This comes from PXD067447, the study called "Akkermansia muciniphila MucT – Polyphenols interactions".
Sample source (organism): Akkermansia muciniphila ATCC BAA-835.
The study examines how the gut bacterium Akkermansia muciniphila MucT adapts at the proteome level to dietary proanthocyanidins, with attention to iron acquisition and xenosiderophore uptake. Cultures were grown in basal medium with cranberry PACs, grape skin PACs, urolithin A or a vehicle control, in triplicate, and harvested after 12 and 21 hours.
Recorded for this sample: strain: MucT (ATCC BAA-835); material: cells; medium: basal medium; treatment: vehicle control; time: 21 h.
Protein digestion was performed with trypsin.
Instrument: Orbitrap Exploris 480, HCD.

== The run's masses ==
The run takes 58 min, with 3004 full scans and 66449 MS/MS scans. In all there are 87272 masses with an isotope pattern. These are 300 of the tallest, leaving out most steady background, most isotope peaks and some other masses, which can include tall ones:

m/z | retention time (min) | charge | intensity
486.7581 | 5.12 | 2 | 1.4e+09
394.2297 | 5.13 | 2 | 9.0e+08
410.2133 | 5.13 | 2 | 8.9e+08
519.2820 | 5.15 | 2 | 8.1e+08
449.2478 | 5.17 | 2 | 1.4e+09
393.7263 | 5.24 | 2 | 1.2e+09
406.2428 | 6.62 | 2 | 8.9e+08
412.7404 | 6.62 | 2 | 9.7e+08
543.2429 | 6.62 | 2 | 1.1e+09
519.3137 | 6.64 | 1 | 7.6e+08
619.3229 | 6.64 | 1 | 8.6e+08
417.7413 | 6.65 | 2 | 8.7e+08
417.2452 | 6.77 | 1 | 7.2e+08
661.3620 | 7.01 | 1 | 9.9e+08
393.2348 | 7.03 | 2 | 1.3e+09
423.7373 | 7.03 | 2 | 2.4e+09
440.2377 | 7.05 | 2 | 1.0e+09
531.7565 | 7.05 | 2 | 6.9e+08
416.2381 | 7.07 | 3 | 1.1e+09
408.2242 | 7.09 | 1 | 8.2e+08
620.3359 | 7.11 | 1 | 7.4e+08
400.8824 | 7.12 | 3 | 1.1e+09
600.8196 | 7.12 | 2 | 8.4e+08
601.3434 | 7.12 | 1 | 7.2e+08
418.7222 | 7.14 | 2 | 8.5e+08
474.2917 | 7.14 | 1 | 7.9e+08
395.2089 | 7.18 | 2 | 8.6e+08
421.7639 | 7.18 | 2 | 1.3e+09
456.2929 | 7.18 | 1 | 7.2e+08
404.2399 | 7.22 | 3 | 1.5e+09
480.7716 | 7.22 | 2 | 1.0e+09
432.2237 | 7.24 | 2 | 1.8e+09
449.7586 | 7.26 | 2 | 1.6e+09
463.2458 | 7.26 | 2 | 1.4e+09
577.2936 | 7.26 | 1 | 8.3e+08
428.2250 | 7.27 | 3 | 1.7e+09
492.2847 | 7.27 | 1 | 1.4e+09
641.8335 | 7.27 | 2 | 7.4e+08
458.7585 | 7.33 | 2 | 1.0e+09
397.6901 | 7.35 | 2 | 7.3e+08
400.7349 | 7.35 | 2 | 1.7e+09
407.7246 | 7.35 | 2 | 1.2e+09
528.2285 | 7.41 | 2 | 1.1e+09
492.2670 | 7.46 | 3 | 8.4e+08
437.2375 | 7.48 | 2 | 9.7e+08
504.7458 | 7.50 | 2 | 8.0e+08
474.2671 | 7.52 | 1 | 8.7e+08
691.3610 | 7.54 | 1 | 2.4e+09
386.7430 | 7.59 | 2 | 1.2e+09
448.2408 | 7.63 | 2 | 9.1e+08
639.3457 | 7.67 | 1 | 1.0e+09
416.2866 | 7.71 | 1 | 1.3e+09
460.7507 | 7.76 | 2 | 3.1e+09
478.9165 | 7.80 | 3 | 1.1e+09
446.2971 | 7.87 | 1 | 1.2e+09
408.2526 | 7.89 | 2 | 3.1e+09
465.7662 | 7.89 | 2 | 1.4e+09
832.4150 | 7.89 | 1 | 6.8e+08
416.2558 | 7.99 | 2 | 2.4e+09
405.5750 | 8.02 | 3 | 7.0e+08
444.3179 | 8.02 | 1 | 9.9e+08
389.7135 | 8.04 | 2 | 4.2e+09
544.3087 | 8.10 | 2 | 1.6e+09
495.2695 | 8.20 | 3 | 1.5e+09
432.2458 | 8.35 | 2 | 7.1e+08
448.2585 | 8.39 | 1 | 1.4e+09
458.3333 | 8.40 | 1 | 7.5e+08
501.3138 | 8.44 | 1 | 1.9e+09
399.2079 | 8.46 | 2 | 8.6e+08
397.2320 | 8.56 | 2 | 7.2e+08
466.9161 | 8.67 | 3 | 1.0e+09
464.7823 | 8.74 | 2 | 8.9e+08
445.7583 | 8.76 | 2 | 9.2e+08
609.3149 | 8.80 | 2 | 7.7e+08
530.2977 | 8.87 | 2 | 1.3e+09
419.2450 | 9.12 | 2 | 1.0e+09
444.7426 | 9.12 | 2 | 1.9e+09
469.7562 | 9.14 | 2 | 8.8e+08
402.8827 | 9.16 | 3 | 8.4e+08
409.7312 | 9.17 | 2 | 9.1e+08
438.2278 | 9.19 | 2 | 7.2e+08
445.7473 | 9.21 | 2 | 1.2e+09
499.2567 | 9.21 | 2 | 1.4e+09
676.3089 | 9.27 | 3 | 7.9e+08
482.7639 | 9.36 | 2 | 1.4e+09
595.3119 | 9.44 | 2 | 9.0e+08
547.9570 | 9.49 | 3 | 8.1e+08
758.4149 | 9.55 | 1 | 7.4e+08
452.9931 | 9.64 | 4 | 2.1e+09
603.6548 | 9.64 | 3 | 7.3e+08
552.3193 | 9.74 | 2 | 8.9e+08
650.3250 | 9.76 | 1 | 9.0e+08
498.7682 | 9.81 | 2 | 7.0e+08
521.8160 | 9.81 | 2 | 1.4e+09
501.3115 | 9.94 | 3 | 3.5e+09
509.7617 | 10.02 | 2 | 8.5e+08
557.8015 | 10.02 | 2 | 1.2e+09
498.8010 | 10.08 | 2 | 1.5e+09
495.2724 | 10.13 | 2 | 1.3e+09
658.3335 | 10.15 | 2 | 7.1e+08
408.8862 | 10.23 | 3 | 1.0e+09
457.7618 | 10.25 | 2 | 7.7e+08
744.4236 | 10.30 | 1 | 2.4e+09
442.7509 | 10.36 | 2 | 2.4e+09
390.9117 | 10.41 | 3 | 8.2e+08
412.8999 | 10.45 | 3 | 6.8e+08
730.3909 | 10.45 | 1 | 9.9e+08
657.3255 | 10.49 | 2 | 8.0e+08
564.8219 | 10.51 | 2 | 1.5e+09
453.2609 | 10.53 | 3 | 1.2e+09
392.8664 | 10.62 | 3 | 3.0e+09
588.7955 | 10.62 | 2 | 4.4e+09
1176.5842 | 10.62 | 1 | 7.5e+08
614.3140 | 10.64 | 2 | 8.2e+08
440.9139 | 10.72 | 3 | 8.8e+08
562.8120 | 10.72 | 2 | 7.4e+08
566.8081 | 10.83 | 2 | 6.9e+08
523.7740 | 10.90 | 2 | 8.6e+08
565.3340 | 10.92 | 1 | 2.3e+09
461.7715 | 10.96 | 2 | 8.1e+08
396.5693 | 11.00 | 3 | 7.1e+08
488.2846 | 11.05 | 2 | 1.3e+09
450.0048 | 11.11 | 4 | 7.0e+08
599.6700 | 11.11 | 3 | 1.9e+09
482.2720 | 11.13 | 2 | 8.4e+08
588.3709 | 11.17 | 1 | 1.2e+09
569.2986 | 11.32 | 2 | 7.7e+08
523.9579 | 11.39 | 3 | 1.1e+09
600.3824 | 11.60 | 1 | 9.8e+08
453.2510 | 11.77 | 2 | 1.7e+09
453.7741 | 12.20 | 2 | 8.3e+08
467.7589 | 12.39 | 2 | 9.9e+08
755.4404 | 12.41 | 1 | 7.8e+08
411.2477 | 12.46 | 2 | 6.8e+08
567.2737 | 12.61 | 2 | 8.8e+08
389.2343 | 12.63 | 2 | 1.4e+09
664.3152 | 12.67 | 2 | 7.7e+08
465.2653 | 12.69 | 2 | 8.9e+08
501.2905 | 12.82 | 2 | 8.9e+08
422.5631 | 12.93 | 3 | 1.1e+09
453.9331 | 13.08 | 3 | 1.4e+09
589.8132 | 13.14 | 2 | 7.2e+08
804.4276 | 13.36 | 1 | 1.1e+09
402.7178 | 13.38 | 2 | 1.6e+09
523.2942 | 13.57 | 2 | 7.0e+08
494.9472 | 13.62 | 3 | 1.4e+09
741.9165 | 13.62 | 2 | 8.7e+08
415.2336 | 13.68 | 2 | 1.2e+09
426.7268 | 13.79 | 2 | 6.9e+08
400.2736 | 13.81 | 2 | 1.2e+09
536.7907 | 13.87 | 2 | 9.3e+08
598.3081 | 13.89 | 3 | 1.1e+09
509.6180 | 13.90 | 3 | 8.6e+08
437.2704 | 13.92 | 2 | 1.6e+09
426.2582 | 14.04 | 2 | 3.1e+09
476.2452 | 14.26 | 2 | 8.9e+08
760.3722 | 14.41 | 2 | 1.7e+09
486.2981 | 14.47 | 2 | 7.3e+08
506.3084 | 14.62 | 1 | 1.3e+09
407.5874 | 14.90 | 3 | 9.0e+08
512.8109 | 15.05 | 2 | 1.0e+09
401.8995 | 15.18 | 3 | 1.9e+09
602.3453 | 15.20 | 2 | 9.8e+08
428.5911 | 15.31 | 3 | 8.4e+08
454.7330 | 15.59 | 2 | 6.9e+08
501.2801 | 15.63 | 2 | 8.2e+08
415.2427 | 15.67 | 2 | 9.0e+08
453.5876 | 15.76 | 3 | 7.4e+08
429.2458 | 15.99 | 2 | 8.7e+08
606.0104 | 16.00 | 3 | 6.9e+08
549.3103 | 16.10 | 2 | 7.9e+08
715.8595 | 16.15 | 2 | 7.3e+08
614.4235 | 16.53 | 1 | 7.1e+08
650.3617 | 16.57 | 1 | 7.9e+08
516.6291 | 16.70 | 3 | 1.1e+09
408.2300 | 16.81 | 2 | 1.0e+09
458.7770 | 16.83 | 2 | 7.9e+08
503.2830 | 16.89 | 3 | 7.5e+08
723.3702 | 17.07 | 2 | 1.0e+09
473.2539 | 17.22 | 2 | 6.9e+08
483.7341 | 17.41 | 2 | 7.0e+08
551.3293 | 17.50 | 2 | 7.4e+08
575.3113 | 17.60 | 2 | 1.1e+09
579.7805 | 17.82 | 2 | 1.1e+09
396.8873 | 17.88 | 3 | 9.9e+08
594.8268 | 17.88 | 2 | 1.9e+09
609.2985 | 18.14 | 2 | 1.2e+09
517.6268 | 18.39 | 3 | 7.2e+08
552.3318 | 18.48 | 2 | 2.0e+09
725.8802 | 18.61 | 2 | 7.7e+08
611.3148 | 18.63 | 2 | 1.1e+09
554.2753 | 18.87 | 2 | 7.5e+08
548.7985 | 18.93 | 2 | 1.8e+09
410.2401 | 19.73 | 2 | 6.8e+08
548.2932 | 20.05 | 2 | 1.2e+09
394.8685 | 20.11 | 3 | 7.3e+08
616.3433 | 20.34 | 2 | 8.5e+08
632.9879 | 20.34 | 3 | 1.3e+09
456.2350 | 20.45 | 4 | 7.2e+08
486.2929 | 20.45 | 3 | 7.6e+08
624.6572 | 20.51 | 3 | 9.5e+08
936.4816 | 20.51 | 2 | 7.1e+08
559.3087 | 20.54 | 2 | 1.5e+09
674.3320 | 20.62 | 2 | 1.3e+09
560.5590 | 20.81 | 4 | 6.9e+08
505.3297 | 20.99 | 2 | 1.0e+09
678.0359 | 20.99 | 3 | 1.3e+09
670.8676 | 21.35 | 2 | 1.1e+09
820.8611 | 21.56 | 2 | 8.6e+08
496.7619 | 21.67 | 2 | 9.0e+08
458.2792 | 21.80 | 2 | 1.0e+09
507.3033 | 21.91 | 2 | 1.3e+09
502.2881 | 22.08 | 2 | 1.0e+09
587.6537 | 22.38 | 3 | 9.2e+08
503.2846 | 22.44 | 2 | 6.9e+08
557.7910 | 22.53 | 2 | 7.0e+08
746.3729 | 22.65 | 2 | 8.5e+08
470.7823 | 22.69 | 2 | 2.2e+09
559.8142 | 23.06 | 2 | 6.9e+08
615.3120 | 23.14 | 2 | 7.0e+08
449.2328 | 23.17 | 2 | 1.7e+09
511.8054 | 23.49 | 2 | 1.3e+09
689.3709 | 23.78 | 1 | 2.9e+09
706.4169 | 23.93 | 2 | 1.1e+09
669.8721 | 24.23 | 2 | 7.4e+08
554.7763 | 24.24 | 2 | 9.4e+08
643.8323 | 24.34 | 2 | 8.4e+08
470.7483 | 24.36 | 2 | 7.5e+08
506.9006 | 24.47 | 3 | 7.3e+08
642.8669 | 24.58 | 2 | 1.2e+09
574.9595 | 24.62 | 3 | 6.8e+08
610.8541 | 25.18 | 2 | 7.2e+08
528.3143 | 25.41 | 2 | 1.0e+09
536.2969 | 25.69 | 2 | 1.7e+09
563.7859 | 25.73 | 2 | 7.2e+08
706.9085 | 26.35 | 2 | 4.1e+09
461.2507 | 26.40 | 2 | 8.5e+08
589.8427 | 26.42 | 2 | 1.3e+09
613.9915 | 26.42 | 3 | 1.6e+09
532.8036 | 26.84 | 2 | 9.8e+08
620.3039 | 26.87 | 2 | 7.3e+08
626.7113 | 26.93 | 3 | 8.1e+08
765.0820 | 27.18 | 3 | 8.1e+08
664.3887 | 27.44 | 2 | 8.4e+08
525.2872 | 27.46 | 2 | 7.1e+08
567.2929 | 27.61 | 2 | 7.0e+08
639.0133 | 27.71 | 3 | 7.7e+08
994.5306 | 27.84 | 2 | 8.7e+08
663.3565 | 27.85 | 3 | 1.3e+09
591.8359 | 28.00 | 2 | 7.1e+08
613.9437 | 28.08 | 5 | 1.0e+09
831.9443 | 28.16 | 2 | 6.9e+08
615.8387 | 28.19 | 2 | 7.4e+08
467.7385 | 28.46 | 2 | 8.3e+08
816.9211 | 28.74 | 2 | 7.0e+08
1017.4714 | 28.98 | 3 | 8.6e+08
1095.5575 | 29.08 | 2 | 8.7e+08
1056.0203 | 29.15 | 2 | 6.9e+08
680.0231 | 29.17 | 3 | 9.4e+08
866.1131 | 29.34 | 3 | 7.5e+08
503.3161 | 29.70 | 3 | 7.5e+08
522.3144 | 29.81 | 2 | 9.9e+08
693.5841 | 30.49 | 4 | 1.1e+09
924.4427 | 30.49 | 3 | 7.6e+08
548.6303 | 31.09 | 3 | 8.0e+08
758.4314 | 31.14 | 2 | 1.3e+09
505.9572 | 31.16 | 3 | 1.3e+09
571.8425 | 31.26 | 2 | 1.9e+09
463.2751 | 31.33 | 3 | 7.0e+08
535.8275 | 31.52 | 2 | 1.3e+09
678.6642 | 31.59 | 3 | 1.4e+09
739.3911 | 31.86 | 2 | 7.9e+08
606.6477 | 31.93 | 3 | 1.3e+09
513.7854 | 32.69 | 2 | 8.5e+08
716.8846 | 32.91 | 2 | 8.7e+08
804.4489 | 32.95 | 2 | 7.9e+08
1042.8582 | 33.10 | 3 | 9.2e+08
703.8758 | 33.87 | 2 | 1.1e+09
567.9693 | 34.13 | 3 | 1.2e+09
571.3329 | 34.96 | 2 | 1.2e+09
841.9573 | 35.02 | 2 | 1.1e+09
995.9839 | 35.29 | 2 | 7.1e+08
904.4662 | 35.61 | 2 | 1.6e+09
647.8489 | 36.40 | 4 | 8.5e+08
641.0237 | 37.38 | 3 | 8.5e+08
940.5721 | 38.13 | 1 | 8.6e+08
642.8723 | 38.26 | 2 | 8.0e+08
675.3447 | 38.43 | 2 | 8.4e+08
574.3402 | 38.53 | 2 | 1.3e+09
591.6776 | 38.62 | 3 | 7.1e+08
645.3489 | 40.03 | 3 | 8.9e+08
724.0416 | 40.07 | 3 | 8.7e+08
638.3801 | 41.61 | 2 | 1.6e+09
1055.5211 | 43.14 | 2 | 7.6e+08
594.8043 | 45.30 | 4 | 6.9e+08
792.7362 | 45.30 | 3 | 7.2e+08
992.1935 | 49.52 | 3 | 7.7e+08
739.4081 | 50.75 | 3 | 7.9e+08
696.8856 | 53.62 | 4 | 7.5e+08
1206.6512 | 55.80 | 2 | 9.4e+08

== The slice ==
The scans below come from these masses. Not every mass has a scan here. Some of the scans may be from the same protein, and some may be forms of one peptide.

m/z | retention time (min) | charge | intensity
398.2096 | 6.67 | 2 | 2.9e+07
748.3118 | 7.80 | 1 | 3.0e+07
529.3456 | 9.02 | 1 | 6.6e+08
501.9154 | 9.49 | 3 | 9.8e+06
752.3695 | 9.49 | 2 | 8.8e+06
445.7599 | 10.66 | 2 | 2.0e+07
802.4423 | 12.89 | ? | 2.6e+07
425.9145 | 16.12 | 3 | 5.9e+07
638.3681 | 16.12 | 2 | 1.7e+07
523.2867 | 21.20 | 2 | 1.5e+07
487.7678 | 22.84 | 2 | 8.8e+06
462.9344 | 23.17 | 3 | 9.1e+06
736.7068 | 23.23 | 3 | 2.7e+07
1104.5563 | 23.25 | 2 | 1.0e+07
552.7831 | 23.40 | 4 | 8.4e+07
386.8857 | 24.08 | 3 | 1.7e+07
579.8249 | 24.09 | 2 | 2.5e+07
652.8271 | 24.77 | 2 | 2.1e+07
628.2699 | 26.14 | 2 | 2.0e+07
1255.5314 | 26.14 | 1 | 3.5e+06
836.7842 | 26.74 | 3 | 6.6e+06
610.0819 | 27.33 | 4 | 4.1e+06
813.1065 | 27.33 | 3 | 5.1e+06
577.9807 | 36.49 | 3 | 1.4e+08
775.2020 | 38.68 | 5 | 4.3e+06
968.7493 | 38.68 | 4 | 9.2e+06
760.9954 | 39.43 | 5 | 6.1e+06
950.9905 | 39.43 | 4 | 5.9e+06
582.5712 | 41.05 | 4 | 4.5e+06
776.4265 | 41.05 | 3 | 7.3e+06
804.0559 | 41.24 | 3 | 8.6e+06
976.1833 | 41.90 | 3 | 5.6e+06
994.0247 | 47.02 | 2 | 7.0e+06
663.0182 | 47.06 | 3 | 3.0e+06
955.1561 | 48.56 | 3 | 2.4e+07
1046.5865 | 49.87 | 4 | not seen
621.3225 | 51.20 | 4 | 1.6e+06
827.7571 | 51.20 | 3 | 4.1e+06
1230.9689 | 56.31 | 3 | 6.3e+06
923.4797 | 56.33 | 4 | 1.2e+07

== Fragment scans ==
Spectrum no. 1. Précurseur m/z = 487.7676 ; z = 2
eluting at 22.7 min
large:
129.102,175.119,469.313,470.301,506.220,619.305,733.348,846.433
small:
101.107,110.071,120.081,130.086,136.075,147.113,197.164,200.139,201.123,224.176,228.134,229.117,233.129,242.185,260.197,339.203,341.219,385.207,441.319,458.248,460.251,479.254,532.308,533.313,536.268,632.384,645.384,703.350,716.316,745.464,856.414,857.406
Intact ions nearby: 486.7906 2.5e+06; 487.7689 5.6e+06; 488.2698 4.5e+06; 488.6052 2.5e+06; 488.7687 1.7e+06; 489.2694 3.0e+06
Annotated peaks: y1 (175.119); y4 (506.220); y5 (619.305); y6 (733.348); y7 (846.433); b2 (242.185); b4 (469.313); y6-NH3 (716.316); b2-H2O (224.176); b3-NH3 (339.203); a1 (101.107); a4 (441.319); precursor-NH3^2+ (479.254); int LN-CO (200.139); int LN (228.134); int LNI (341.219)
ID: KLNIPCMR
How sure: 0.99

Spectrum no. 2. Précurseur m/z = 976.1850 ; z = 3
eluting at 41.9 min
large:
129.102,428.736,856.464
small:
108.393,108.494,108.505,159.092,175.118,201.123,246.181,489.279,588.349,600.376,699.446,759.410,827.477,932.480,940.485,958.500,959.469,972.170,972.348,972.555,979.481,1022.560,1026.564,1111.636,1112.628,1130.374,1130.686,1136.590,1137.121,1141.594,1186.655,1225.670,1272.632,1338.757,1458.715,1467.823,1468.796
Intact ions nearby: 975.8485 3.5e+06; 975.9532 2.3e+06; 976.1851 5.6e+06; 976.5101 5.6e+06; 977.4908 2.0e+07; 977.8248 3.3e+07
Annotated peaks: y1 (175.118); y5 (489.279); y6 (588.349); y8 (759.410); y9 (856.464); y9^2+ (428.736); y11 (1026.564); y12 (1141.594); y13 (1272.632); y14 (1458.715); b6 (600.376); b7 (699.446); b11 (1111.636); b13 (1225.670); b14 (1338.757); b15 (1467.823); int SL (201.123); Imm-W (159.092)
ID: KLVSTAVQNGLGGLEWMDGIPGNVGGSLR selected as M+1
How sure: 0.90
Competing matches: KLVSTAVQN[+0.9840]GLGGLEWMDGIPGNVGGSLR (0.05)
A deamidated peptide is hard to tell from a heavier isotope of the unmodified one.

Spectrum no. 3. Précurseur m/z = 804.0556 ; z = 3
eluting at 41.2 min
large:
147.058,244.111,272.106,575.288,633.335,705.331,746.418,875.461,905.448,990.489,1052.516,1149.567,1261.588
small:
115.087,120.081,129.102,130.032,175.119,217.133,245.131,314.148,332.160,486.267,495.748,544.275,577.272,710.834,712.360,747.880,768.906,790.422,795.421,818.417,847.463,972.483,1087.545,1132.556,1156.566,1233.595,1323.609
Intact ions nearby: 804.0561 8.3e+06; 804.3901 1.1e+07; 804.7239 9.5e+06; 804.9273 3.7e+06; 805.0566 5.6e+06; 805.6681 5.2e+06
Annotated peaks: none made
ID: no confident match

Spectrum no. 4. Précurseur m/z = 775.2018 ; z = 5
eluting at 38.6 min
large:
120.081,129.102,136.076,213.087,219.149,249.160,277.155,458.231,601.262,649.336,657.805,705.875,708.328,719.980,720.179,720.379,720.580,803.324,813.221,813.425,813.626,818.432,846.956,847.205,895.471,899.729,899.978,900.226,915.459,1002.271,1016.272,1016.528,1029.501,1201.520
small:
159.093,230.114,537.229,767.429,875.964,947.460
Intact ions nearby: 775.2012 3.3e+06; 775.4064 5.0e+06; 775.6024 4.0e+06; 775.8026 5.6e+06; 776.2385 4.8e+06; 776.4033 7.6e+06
Annotated peaks: y4 (537.229); y6 (803.324); y11 (1201.520); y11^2+ (601.262); y12^2+ (657.805); y13^2+ (708.328); y19^2+ (1029.501); b2 (277.155); a2 (249.160); Imm-F (120.081); Imm-Y (136.076)
ID: YLPDLGIAHHTIGNALKPGDLFLTLGAGNVHEC[+71.0371]GMR
How sure: 0.35
Competing matches: another sequence or form (0.65)

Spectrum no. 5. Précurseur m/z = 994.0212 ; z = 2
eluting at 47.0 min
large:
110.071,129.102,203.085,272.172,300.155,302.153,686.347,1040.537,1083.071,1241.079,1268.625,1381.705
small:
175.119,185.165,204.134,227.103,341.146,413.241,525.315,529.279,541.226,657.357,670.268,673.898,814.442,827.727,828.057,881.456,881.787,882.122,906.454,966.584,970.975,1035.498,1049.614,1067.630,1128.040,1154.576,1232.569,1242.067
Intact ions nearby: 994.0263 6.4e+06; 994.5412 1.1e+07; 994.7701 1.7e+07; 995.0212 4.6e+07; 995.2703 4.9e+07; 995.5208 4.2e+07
Annotated peaks: y2 (204.134); b3 (300.155); b4 (413.241); y1-H2O (129.102)
ID: DLALLEDLERTAGGSLEGK
How sure: 0.60
Competing matches: another sequence or form (0.40)
Probable second peptide in the scan: MAVLNPLKVTITTLPENAEEMAEVLNNPEKPEEGVR (4+, m/z 994.77): y1 (175.119); b2 (203.085); b3 (302.153); b5 (529.279); y6 (686.347); y7 (814.442); b9 (966.584); y9 (1040.537); b10 (1067.630); y10 (1154.576); y11 (1268.625); y12 (1381.705)

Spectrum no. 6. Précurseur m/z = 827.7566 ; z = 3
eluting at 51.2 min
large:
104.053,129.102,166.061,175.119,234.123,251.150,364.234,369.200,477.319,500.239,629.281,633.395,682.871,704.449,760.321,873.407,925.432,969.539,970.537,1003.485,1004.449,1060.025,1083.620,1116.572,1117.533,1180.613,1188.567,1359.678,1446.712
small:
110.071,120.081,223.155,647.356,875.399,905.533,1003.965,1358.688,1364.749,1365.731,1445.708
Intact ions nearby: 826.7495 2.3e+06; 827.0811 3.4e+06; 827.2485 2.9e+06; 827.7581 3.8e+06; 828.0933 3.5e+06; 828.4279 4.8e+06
Annotated peaks: y1 (175.119); y3 (369.200); y4 (500.239); y5 (629.281); y6 (760.321); y7 (873.407); y8 (1004.449); y9 (1117.533); y10 (1188.567); y12 (1358.688); y13 (1445.708); b2 (251.150); b3 (364.234); b4 (477.319); b7 (704.449); b13 (1180.613); b14^2+ (647.356); b15 (1364.749); b15^2+ (682.871); a2 (223.155); Imm-M (104.053); Imm-H (110.071); y13 M+1 (1446.712)
ID: LHLIGVAGSGMSGLALMLMEMGHR
How sure: 0.99

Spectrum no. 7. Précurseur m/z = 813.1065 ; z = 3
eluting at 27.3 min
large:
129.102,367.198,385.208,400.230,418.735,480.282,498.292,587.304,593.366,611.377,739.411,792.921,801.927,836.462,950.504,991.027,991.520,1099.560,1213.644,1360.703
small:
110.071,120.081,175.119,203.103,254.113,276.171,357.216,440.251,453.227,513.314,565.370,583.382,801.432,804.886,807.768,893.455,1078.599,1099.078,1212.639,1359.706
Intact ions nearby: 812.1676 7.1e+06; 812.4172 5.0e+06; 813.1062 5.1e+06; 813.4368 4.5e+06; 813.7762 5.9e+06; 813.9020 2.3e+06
Annotated peaks: y1 (175.119); y4 (400.230); y5 (513.314); y7 (739.411); y8 (836.462); y8^2+ (418.735); y9 (950.504); y10 (1078.599); y20^2+ (991.027); b12 (1099.560); b13 (1212.639); b14 (1359.706); b16^2+ (801.432); b4-NH3 (440.251); b16-NH3^2+ (792.921); int FK (276.171); Imm-F (120.081); y20^2+ M+1 (991.520); b13 M+1 (1213.644); b14 M+1 (1360.703)
ID: KLSQPVGASAGCIFKNPPEIPAGR
How sure: 0.90

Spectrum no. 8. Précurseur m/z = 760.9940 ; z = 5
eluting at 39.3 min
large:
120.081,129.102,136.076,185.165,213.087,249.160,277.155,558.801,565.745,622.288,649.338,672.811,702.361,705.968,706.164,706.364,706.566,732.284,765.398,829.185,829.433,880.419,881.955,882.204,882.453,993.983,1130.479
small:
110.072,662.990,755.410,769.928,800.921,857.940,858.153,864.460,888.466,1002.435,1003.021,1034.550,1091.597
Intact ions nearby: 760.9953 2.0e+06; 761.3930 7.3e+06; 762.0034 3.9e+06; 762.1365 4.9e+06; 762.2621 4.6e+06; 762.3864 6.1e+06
Annotated peaks: y6 (732.284); y9 (1002.435); y11 (1130.479); y11^2+ (565.745); y12^2+ (622.288); y13^2+ (672.811); y19^2+ (993.983); y19^3+ (662.990); b2 (277.155); a2 (249.160); Imm-H (110.072); Imm-F (120.081); Imm-Y (136.076)
ID: YLPDLGIAHHTIGNALKPGDLFLTLGAGNVHECGMR
How sure: 0.60
Competing matches: another sequence or form (0.40)

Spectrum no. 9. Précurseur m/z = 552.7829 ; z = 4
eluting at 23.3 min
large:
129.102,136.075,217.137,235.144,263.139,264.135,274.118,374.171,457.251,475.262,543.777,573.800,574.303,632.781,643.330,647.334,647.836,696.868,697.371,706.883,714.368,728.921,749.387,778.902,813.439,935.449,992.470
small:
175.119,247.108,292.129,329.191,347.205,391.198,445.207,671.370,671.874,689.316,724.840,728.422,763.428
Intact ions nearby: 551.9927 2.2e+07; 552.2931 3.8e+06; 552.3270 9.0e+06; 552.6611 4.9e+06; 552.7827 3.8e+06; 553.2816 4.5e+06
Annotated peaks: y1 (175.119); y3 (347.205); y4 (475.262); b11^2+ (632.781); b12^2+ (689.316); b13^2+ (724.840); y3-H2O (329.191); y4-H2O (457.251); y6-H2O (671.370); Imm-Y (136.075)
ID: IVDDYGHHPTEIAATLQTAR
How sure: 0.90

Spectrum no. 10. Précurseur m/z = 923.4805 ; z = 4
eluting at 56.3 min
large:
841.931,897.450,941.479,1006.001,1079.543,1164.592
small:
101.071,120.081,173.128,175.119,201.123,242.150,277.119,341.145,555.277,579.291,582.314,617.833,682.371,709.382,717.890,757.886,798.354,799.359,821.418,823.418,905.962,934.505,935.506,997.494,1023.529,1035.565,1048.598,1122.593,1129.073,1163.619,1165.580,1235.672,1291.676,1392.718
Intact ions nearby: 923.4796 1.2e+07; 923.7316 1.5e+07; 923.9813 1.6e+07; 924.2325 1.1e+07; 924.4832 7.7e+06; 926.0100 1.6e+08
Annotated peaks: y1 (175.119); y13^2+ (757.886); y15^2+ (841.931); y16^2+ (905.962); y17^2+ (941.479); y18^2+ (1006.001); y19^2+ (1079.543); y20^2+ (1129.073); y21^2+ (1164.592); b2 (201.123); b9 (1023.529); b10 (1122.593); b11 (1235.672); b12^2+ (682.371); b13^2+ (717.890); y16-NH3^2+ (897.450); y18-NH3^2+ (997.494); b13-NH3^2+ (709.382); a2 (173.128); int LQ (242.150); int FE (277.119); Imm-Q (101.071); Imm-F (120.081)
ID: SIPDLVHNFVLQAVFEAQPAPAEEMERLLEAAR
How sure: 0.90

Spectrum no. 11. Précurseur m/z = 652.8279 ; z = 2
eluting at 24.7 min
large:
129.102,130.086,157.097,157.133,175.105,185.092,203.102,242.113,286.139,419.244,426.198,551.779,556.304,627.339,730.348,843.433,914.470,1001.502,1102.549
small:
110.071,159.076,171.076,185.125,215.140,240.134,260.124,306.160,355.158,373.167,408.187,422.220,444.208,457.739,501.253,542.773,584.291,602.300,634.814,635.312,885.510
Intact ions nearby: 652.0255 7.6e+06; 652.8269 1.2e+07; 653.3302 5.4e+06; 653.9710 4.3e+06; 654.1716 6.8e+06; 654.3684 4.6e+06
Annotated peaks: y2 (306.160); y3 (419.244); y4 (556.304); y5 (627.339); y6 (730.348); y7 (843.433); y7^2+ (422.220); y8 (914.470); y8^2+ (457.739); y9 (1001.502); y9^2+ (501.253); y10 (1102.549); y10^2+ (551.779); y11^2+ (602.300); b2 (203.102); y10-H2O^2+ (542.773); b2-H2O (185.092); b3-H2O (286.139); b4-H2O (373.167); b5-H2O (444.208); a2 (175.105); int SA (159.076); int TSA-H2O (242.113); int TSA (260.124); Imm-H (110.071)
ID: TTTSALCAHLMR
How sure: 0.99

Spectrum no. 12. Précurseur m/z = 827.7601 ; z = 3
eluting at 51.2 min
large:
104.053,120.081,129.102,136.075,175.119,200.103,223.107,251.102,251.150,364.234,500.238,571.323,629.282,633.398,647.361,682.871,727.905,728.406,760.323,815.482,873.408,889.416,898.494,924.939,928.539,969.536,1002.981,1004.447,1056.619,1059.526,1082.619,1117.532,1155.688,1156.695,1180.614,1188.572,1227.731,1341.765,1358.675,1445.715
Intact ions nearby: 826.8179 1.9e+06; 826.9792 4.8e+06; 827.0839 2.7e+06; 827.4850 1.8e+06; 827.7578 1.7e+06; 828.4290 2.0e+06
The same precursor as scan 6 and at about the same time. Shared peaks include scan 6's y5, y6, y7, y8, y9, y10, y12 and y13.
Annotated peaks: y1 (175.119); y4 (500.238); y5 (629.282); y6 (760.323); y7 (873.408); y8 (1004.447); y9 (1117.532); y10 (1188.572); y12 (1358.675); y13 (1445.715); y17^2+ (889.416); y18^2+ (924.939); y20^2+ (1002.981); y21^2+ (1059.526); b2 (251.150); b3 (364.234); b13 (1180.614); b15^2+ (682.871); Imm-M (104.053)
ID: LHLIGVAGSGMSGLALMLMEMGHR
How sure: 0.99
Probable second peptide in the scan: TLDELIADIVPADIR (2+, m/z 827.46): y5 (571.323); y8 (898.494); y9 (969.536); y10 (1082.619)

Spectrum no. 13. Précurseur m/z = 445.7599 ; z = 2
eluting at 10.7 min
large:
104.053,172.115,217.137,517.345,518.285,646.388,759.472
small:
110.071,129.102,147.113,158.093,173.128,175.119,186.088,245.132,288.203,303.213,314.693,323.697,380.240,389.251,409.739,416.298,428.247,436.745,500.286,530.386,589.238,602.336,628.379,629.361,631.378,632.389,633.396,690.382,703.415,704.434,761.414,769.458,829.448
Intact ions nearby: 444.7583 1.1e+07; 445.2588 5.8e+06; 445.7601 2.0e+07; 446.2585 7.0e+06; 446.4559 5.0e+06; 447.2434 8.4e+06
Annotated peaks: y1 (147.113); y2 (303.213); y3 (416.298); y4 (517.345); y5 (646.388); y5^2+ (323.697); y6 (759.472); y6^2+ (380.240); b2 (245.132); y1-H2O (129.102); y5-H2O (628.379); y5-NH3 (629.361); y5-H2O^2+ (314.693); a2 (217.137); int ETLR (500.286); Imm-M (104.053)
ID: MIETLRK
How sure: 0.99

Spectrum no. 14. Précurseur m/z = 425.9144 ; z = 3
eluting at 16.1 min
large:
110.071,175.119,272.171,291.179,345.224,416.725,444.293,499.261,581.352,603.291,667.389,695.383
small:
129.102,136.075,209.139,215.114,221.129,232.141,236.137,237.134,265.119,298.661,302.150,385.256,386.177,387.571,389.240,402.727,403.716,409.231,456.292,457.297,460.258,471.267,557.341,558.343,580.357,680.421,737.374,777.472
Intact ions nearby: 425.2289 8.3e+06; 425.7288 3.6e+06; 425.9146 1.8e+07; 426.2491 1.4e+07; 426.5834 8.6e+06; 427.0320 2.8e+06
Annotated peaks: y1 (175.119); y2 (232.141); y3 (345.224); y4 (444.293); y5 (581.352); y5^2+ (291.179); y6 (680.421); y7 (777.472); y7^2+ (389.240); y10^3+ (387.571); b3 (386.177); b4 (499.261); b5^2+ (298.661); b6 (695.383); b7^2+ (416.725); y2-NH3 (215.114); a4 (471.267); a6 (667.389); int VH-CO (209.139); int VH (237.134); Imm-H (110.071)
ID: DRNIPVHVIGR
How sure: 0.99

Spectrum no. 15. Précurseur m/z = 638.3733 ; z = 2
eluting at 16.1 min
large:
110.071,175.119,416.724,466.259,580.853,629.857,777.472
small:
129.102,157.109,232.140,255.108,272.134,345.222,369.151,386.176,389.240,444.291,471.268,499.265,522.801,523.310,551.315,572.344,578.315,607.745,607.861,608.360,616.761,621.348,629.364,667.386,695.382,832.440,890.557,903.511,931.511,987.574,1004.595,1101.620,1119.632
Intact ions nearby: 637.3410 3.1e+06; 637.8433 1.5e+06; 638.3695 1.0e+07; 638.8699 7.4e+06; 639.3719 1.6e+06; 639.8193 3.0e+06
Same neutral mass as scan 14, in a different charge state and at about the same time. Recurring here: scan 14's b6, b7^2+, y1, y2, y3, y4, y7 and y7^2+.
Annotated peaks: y1 (175.119); y2 (232.140); y3 (345.222); y4 (444.291); y7 (777.472); y7^2+ (389.240); y8 (890.557); y9 (1004.595); y10^2+ (580.853); b2 (272.134); b3 (386.176); b4 (499.265); b6 (695.382); b7 (832.440); b7^2+ (416.724); b8 (931.511); b8^2+ (466.259); b9^2+ (522.801); b10 (1101.620); b10^2+ (551.315); y1-H2O (157.109); y9-NH3 (987.574); y10-NH3^2+ (572.344); b2-NH3 (255.108); b3-NH3 (369.151); a4 (471.268); a6 (667.386); a8 (903.511); precursor-H2O^2+ (629.364); precursor-NH3^2+ (629.857); Imm-H (110.071)
ID: DRNIPVHVIGR
How sure: 0.90

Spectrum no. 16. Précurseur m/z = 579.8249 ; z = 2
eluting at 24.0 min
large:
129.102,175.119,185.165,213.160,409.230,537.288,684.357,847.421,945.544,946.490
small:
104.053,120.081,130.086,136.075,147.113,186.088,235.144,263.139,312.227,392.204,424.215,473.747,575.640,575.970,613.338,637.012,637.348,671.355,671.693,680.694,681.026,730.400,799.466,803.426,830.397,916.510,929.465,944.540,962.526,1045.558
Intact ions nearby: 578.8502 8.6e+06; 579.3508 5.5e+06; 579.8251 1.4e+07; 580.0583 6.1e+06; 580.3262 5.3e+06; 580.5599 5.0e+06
Annotated peaks: y1 (175.119); y3 (409.230); y4 (537.288); y5 (684.357); y6 (847.421); y6^2+ (424.215); y7 (946.490); y7^2+ (473.747); y8 (1045.558); b2 (213.160); b3 (312.227); y3-NH3 (392.204); y6-NH3 (830.397); y7-NH3 (929.465); a2 (185.165); int VY-CO (235.144); int VY (263.139); Imm-F (120.081); Imm-Y (136.075)
ID: LVVYFQPHR
How sure: 0.99

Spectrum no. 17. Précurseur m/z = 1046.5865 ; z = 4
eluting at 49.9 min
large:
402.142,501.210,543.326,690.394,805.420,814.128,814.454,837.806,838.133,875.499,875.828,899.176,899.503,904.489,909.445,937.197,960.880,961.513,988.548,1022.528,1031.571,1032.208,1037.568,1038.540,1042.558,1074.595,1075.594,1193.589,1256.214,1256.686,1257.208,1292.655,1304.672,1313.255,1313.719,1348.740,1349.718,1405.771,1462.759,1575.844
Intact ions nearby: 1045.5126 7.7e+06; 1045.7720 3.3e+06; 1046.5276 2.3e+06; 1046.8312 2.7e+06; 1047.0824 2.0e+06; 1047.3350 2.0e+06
Annotated peaks: y5 (543.326); y6 (690.394); y7 (805.420); y8 (904.489); y9 (961.513); y10 (1074.595); y12 (1304.672); b23^3+ (814.128); b24^2+ (1256.214); b24^3+ (837.806); b25^3+ (875.499); b26^3+ (899.176); y18-NH3^2+ (899.503); b24^3+ M+1 (838.133); b25^3+ M+1 (875.828); y10 M+1 (1075.594)
ID: GKEELGRVELGIPGRHNVLNSLAAIALATELGVDFPAVTR
How sure: 0.90

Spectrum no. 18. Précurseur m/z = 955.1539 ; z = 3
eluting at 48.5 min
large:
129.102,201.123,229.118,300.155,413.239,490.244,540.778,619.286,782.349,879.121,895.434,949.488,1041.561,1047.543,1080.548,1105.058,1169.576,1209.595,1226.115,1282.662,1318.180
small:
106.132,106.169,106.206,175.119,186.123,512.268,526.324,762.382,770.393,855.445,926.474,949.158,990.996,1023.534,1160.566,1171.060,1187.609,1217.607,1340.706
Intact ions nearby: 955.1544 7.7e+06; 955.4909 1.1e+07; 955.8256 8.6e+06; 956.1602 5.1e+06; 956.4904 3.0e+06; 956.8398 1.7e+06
Annotated peaks: y1 (175.119); y4 (490.244); y5 (619.286); y6 (782.349); y7 (895.434); y8 (1023.534); y8^2+ (512.268); y9 (1080.548); y9^2+ (540.778); y10 (1209.595); y14^2+ (762.382); y17^2+ (926.474); y18^2+ (990.996); y19^2+ (1047.543); y20^2+ (1105.058); y21^2+ (1169.576); y22^2+ (1226.115); y23^2+ (1282.662); y23^3+ (855.445); y24^2+ (1318.180); y24^3+ (879.121); b2 (229.118); b3 (300.155); b4 (413.239); b5 (526.324); b7 (770.393); b12 (1340.706); b20^2+ (1041.561); b22^2+ (1187.609); y21-H2O^2+ (1160.566); y22-NH3^2+ (1217.607); a2 (201.123); precursor-H2O^3+ (949.158); precursor-NH3^3+ (949.488); int GK (186.123)
ID: DLALLEDLERTAGGSLEGKLYEPMSR
How sure: 0.99

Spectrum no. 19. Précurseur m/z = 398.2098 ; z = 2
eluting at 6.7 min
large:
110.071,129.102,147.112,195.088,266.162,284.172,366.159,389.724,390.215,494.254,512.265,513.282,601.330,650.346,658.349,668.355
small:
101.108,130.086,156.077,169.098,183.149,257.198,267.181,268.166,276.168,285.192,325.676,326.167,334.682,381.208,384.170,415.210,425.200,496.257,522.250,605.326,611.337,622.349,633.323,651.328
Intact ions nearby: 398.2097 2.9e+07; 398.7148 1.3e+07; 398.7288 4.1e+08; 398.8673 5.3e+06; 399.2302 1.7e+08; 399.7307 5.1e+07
Annotated peaks: y2 (276.168); y5 (601.330); y6 (658.349); b2 (195.088); Imm-H (110.071)
ID: HGPVETR
How sure: 0.95
Probable second peptide in the scan: KGVPMHK (2+, m/z 398.73): y1 (147.112); y2 (284.172); b3 (285.192); y3 (415.210); y4 (512.265); b5 (513.282); y5 (611.337); b6 (650.346); y6 (668.355)

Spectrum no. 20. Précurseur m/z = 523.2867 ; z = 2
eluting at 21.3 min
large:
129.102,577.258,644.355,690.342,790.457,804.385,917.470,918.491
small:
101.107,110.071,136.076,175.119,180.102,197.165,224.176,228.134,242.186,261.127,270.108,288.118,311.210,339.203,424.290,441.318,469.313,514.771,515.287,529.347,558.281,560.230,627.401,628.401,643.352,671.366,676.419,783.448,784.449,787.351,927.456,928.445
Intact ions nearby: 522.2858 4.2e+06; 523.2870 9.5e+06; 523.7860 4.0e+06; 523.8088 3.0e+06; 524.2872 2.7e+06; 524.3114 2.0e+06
Compared with scan 1, the neutral mass is about 71.04 Da heavier. Shared peaks include scan 1's b2, b4 and y1. Moved by the same mass: that scan's y4 to 577.258, y5 to 690.342, y6 to 804.385, y7 to 917.470.
Annotated peaks: y1 (175.119); y4 (577.258); y5 (690.342); y6 (804.385); y7 (917.470); b2 (242.186); b4 (469.313); y4-NH3 (560.230); b2-H2O (224.176); b3-NH3 (339.203); a1 (101.107); a4 (441.318); precursor-NH3^2+ (514.771); int LN (228.134)
ID: KLNIPC[+71.0371]MR
How sure: 0.70
Competing matches: another sequence or form (0.30)

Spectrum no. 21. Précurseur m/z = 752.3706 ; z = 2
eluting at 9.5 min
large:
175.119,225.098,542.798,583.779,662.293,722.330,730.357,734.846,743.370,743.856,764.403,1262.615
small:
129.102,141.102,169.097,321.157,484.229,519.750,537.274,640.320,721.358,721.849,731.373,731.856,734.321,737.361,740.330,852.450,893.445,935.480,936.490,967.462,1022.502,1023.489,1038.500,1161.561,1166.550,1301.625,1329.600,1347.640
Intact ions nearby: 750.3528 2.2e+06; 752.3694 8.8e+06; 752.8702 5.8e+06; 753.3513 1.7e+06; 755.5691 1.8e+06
Annotated peaks: y1 (175.119); y4 (537.274); y6 (764.403); y7 (893.445); y10^2+ (640.320); b2 (225.098); b6 (740.330); b8 (967.462); b8^2+ (484.229); b9 (1038.500); b9^2+ (519.750); b10 (1166.550); b10^2+ (583.779); b11 (1329.600); y2-NH3 (321.157); y9-NH3 (1161.561); y10-NH3 (1262.615); b6-H2O (722.330); a11 (1301.625); precursor-H2O^2+ (743.370); precursor-NH3^2+ (743.856)
ID: SHTREELNAQYR
How sure: 0.99

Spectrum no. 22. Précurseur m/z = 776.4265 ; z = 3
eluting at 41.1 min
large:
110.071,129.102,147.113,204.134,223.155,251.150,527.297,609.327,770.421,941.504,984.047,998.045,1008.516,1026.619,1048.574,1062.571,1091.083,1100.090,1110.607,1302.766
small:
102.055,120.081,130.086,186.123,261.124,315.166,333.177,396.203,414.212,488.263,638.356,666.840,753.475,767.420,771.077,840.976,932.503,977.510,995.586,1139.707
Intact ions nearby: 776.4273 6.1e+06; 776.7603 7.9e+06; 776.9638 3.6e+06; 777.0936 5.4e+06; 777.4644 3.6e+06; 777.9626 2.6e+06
Annotated peaks: y1 (147.113); y2 (204.134); y3 (333.177); y10^2+ (488.263); y12^2+ (609.327); y13^2+ (666.840); b9 (995.586); b10 (1110.607); b18^2+ (941.504); b19^2+ (998.045); b20^2+ (1062.571); b21^2+ (1091.083); y1-H2O (129.102); y1-NH3 (130.086); y2-H2O (186.123); y3-H2O (315.166); b18-H2O^2+ (932.503); precursor-H2O^3+ (770.421); Imm-E (102.055)
ID: IARDLALLEDLERTAGGSLEGK
How sure: 0.90
Probable second peptide in the scan: HIYLPELLSINIK (2+, m/z 776.96): b2 (251.150); b3 (414.212); b4 (527.297); y9 (1026.619); y10 (1139.707); y11 (1302.766)

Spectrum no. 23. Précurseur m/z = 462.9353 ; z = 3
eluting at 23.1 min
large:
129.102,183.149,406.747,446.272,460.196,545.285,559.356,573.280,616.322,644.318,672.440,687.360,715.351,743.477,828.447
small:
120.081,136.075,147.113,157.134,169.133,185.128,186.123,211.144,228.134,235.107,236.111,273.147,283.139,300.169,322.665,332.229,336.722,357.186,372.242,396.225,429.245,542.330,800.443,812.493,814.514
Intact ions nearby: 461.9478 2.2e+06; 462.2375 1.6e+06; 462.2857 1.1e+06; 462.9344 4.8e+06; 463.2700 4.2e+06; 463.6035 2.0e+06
Annotated peaks: y1 (147.113); y3 (332.229); y4 (446.272); y5 (559.356); y6 (672.440); y6^2+ (336.722); y7 (743.477); y7^2+ (372.242); y8 (814.514); b3 (357.186); b4 (460.196); b5 (573.280); b6 (644.318); b6^2+ (322.665); b7 (715.351); b8 (828.447); y1-H2O (129.102); y4-NH3 (429.245); y5-NH3 (542.330); a5 (545.285); a6 (616.322); a7 (687.360); a8 (800.443); int LA-CO (157.134); int LA (185.128); int GK (186.123); int LN (228.134); int NGK (300.169)
ID: RAECLAAILNGKK
How sure: 0.99

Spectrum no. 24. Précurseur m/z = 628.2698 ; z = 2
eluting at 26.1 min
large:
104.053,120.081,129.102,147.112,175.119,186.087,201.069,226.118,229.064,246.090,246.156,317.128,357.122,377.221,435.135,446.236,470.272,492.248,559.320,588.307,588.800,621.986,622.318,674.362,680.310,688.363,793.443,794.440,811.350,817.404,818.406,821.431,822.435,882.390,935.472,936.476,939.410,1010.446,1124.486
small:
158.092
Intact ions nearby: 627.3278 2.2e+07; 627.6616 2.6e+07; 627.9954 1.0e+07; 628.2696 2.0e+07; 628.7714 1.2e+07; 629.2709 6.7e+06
Annotated peaks: y1 (147.112); y3 (377.221); y4 (492.248); y6 (680.310); y7 (811.350); y8 (882.390); y9 (939.410); y10 (1010.446); y11 (1124.486); b2 (246.090); b3 (317.128); y1-H2O (129.102); b2-NH3 (229.064); b4-NH3 (357.122); int NA-CO (158.092); int NA (186.087); int MGMD (435.135); Imm-M (104.053)
ID: MNAGAMGMDMVK
How sure: 0.99

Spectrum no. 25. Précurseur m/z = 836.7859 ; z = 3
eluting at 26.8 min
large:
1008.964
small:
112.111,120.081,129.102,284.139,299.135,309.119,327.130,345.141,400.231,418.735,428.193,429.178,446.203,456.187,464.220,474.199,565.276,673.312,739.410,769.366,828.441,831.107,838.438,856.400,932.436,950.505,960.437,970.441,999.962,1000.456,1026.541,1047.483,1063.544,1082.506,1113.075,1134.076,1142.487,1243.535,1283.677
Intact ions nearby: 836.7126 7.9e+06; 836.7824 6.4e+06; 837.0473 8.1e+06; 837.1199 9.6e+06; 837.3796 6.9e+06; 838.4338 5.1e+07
Annotated peaks: y4 (400.231); y7 (739.410); y8^2+ (418.735); y9 (950.505); y20^2+ (1026.541); y22^2+ (1134.076); b13 (1283.677); precursor-NH3^3+ (831.107); Imm-F (120.081)
ID: KLSQPVGASAGC[+71.0371]IFKNPPEIPAGR
How sure: 0.35
Competing matches: another sequence or form (0.65)

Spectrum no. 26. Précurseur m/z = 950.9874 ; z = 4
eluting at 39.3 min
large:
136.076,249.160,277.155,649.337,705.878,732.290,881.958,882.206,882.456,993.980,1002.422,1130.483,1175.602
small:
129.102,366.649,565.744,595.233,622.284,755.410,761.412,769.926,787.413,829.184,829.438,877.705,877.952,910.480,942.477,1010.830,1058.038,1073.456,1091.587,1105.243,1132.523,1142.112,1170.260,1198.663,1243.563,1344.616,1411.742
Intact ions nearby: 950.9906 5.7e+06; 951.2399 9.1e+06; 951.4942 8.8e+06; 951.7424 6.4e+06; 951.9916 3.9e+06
Annotated peaks: y5 (595.233); y6 (732.290); y6^2+ (366.649); y9 (1002.422); y10 (1073.456); y11 (1130.483); y11^2+ (565.744); y12 (1243.563); y12^2+ (622.284); y13 (1344.616); y19^2+ (993.980); y20^2+ (1058.038); y34^3+ (1175.602); y34^4+ (881.958); b2 (277.155); b15^2+ (787.413); a2 (249.160); Imm-Y (136.076); y34^4+ M+1 (882.206); y34^4+ M+2 (882.456)
ID: YLPDLGIAHHTIGNALKPGDLFLTLGAGNVHECGMR
How sure: 0.90

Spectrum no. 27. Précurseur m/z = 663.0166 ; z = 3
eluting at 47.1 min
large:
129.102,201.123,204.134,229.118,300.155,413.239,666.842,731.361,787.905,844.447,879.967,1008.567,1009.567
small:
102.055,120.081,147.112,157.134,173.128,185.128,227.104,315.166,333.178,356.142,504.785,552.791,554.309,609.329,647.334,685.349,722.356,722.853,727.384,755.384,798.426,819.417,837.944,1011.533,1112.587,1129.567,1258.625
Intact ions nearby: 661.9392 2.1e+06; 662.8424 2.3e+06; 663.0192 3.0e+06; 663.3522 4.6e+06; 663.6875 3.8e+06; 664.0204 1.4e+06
Relative to scan 22, this peptide measures about 340.23 Da lighter. Recurring here: that scan's y1, y2, y3, y12^2+ and y13^2+.
Annotated peaks: y1 (147.112); y2 (204.134); y3 (333.178); y7 (647.334); y9 (819.417); y11^2+ (552.791); y12^2+ (609.329); y13^2+ (666.842); y14^2+ (731.361); y15^2+ (787.905); y16^2+ (844.447); y17^2+ (879.967); b2 (229.118); b3 (300.155); b4 (413.239); y1-H2O (129.102); y3-H2O (315.166); y14-H2O^2+ (722.356); y14-NH3^2+ (722.853); a2 (201.123); int LA-CO (157.134); int LA (185.128); Imm-E (102.055)
ID: DLALLEDLERTAGGSLEGK
How sure: 0.99
Probable second peptide in the scan: TNNRAPTPEEIEACLPIIMHEIR (4+, m/z 662.59): y5 (685.349); b7 (755.384); y6 (798.426); y8 (1008.567)

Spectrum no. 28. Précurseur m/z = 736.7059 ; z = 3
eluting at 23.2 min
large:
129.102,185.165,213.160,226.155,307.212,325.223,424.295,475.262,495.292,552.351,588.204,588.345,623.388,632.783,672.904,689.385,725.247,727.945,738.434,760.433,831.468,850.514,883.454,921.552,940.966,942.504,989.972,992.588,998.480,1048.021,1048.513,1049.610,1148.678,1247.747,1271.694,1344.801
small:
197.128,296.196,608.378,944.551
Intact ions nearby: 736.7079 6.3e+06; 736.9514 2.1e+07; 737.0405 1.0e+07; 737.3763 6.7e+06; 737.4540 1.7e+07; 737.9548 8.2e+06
Annotated peaks: y4 (475.262); y5 (588.345); y7 (760.433); y8 (831.468); y9 (944.551); y12 (1271.694); y16^2+ (883.454); y17^2+ (940.966); y18^2+ (998.480); y19^2+ (1048.021); b2 (213.160); b11^2+ (632.783); y18-NH3^2+ (989.972); a2 (185.165)
ID: IVDDYGHHPTEIAATLQTAR
How sure: 0.99
Probable second peptide in the scan: KPVVGAAIPGTPLPR (2+, m/z 736.95): b2 (226.155); b3 (325.223); b4 (424.295); b6 (552.351); b7 (623.388); y8 (850.514); y9 (921.552); y10 (992.588); y11 (1049.610); y12 (1148.678); y13 (1247.747); y14 (1344.801)

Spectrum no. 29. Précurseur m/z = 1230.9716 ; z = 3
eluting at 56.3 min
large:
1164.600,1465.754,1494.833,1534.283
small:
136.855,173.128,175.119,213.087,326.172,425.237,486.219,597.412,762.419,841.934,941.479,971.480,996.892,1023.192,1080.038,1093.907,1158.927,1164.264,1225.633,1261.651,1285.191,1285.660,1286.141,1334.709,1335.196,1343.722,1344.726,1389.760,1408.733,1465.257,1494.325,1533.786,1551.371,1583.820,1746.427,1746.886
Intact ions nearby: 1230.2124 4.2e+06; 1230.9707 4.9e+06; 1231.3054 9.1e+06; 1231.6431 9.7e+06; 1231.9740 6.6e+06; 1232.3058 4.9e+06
The same neutral mass as scan 10, at another charge and at about the same time. Shared peaks include scan 10's y1, y15^2+, y17^2+ and y21^2+.
Annotated peaks: y1 (175.119); y15^2+ (841.934); y17^2+ (941.479); y21^2+ (1164.600); y23^2+ (1285.191); y24^2+ (1334.709); y26^2+ (1465.257); y27^2+ (1533.786); y31^3+ (1164.264); b7 (762.419); a2 (173.128); int IPD (326.172); y26^2+ M+1 (1465.754)
ID: SIPDLVHNFVLQAVFEAQPAPAEEMERLLEAAR
How sure: 0.60
Competing matches: another sequence or form (0.40)

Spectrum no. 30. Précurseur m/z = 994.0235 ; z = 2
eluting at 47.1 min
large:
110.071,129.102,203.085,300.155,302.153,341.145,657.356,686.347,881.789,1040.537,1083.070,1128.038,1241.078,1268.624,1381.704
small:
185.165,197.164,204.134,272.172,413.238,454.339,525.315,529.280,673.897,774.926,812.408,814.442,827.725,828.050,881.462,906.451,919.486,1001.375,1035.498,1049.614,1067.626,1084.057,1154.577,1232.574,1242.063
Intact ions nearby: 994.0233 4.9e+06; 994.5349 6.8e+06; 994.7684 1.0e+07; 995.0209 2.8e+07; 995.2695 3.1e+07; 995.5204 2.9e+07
Same neutral mass as scan 27, at another charge and at about the same time. Shared peaks include that scan's b3, b4 and y2.
Annotated peaks: y2 (204.134); b3 (300.155); b4 (413.238); y1-H2O (129.102)
ID: DLALLEDLERTAGGSLEGK
How sure: 0.60
Competing matches: another sequence or form (0.40)
Probable second peptide in the scan: MAVLNPLKVTITTLPENAEEMAEVLNNPEKPEEGVR (4+, m/z 994.77): b2 (203.085); b3 (302.153); b5 (529.280); y6 (686.347); y7 (814.442); y9 (1040.537); b10 (1067.626); y10 (1154.577); y11 (1268.624); y12 (1381.704)

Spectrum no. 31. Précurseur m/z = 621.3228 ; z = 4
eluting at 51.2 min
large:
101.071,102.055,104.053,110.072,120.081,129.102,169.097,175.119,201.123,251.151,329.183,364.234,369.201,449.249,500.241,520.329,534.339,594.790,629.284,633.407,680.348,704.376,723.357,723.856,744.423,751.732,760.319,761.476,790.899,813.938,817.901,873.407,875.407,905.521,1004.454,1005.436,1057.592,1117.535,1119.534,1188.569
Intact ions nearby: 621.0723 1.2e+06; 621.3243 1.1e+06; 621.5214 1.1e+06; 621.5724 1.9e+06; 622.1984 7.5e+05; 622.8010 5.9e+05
Annotated peaks: y1 (175.119); y3 (369.201); y4 (500.241); y5 (629.284); y6 (760.319); y7 (873.407); y8 (1004.454); y9 (1117.535); y10 (1188.569); y10^2+ (594.790); y13^2+ (723.357); b2 (251.151); b3 (364.234); b5 (534.339); b6 (633.407); b8 (761.476); b10 (905.521); int SGLA (329.183); Imm-E (102.055); Imm-M (104.053); Imm-H (110.072); y13^2+ M+1 (723.856)
ID: LHLIGVAGSGMSGLALMLMEMGHR selected as M+1
How sure: 0.99

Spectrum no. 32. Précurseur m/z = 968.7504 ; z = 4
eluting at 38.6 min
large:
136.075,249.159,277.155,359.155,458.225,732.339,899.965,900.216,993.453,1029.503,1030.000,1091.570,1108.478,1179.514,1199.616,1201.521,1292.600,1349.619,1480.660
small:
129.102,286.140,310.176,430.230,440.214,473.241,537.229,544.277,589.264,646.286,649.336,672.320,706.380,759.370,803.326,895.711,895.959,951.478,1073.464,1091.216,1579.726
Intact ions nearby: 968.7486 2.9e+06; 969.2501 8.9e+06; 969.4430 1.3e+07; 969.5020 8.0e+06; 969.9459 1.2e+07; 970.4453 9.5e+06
Annotated peaks: y4 (537.229); y6 (803.326); y9 (1073.464); y11 (1201.521); y19^2+ (1029.503); b2 (277.155); a2 (249.159); Imm-Y (136.075); y19^2+ M+1 (1030.000)
ID: YLPDLGIAHHTIGNALKPGDLFLTLGAGNVHEC[+71.0371]GMR
How sure: 0.35
Competing matches: another sequence or form (0.65)

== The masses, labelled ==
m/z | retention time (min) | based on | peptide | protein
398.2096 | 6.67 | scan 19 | HGPVETR | murB
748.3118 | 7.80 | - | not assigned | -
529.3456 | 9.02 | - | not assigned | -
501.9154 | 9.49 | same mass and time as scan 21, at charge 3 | SHTREELNAQYR | murB
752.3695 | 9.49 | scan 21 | SHTREELNAQYR | murB
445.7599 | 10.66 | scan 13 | MIETLRK | murB
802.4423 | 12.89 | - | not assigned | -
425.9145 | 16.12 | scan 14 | DRNIPVHVIGR | murB
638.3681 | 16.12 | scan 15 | DRNIPVHVIGR | murB
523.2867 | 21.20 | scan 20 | KLNIPC[+71.0371]MR (uncertain) | murB, if the peptide is right
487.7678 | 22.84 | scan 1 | KLNIPCMR | murB
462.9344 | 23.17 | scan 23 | RAECLAAILNGKK | murB
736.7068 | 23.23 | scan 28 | IVDDYGHHPTEIAATLQTAR | murB
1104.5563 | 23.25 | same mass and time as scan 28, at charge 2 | IVDDYGHHPTEIAATLQTAR | murB
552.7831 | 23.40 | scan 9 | IVDDYGHHPTEIAATLQTAR | murB
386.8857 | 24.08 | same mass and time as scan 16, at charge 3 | LVVYFQPHR | murB
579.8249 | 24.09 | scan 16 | LVVYFQPHR | murB
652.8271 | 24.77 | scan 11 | TTTSALCAHLMR | murB
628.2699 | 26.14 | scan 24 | MNAGAMGMDMVK | murB
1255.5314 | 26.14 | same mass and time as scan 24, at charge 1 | MNAGAMGMDMVK | murB
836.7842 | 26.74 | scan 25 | KLSQPVGASAGC[+71.0371]IFKNPPEIPAGR (only a guess) | murB, if the peptide is right
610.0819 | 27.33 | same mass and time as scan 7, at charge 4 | KLSQPVGASAGCIFKNPPEIPAGR | murB
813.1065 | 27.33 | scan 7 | KLSQPVGASAGCIFKNPPEIPAGR | murB
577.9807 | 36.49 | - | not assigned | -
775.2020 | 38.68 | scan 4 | YLPDLGIAHHTIGNALKPGDLFLTLGAGNVHEC[+71.0371]GMR (only a guess) | murB, if the peptide is right
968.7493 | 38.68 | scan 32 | YLPDLGIAHHTIGNALKPGDLFLTLGAGNVHEC[+71.0371]GMR (only a guess) | murB, if the peptide is right
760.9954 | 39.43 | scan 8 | YLPDLGIAHHTIGNALKPGDLFLTLGAGNVHECGMR (uncertain) | murB, if the peptide is right
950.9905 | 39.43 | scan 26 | YLPDLGIAHHTIGNALKPGDLFLTLGAGNVHECGMR | murB
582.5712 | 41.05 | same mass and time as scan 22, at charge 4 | IARDLALLEDLERTAGGSLEGK | murB
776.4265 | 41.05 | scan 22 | IARDLALLEDLERTAGGSLEGK | murB
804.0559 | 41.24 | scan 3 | not assigned | -
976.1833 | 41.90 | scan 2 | KLVSTAVQNGLGGLEWMDGIPGNVGGSLR selected as M+1 | murB
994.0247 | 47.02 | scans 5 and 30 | DLALLEDLERTAGGSLEGK (uncertain) | murB, if the peptide is right
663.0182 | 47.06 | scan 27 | DLALLEDLERTAGGSLEGK | murB
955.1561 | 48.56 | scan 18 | DLALLEDLERTAGGSLEGKLYEPMSR | murB
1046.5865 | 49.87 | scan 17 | GKEELGRVELGIPGRHNVLNSLAAIALATELGVDFPAVTR | murB
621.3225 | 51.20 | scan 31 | LHLIGVAGSGMSGLALMLMEMGHR selected as M+1 | murB
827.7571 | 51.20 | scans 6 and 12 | LHLIGVAGSGMSGLALMLMEMGHR | murB
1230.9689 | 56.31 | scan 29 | SIPDLVHNFVLQAVFEAQPAPAEEMERLLEAAR (uncertain) | murB, if the peptide is right
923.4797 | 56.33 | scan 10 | SIPDLVHNFVLQAVFEAQPAPAEEMERLLEAAR | murB

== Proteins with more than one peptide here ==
- Scans 1, 2, 6, 7, 9, 10, 11, 12, 13, 14, 15, 16, 17, 18, 19, 21, 22, 23, 24, 26, 27, 28 and 31: 19 peptides of Multifunctional fusion protein (murB, B2UPW2). These scans cover residues 1-7, 18-41, 96-116, 127-138, 269-308, 331-350, 357-365, 414-485, 516-526, 569-609, 625-669 and 673-696 of its 765 residues. Scans 4, 5, 8, 20, 25, 29, 30 and 32 may belong here too.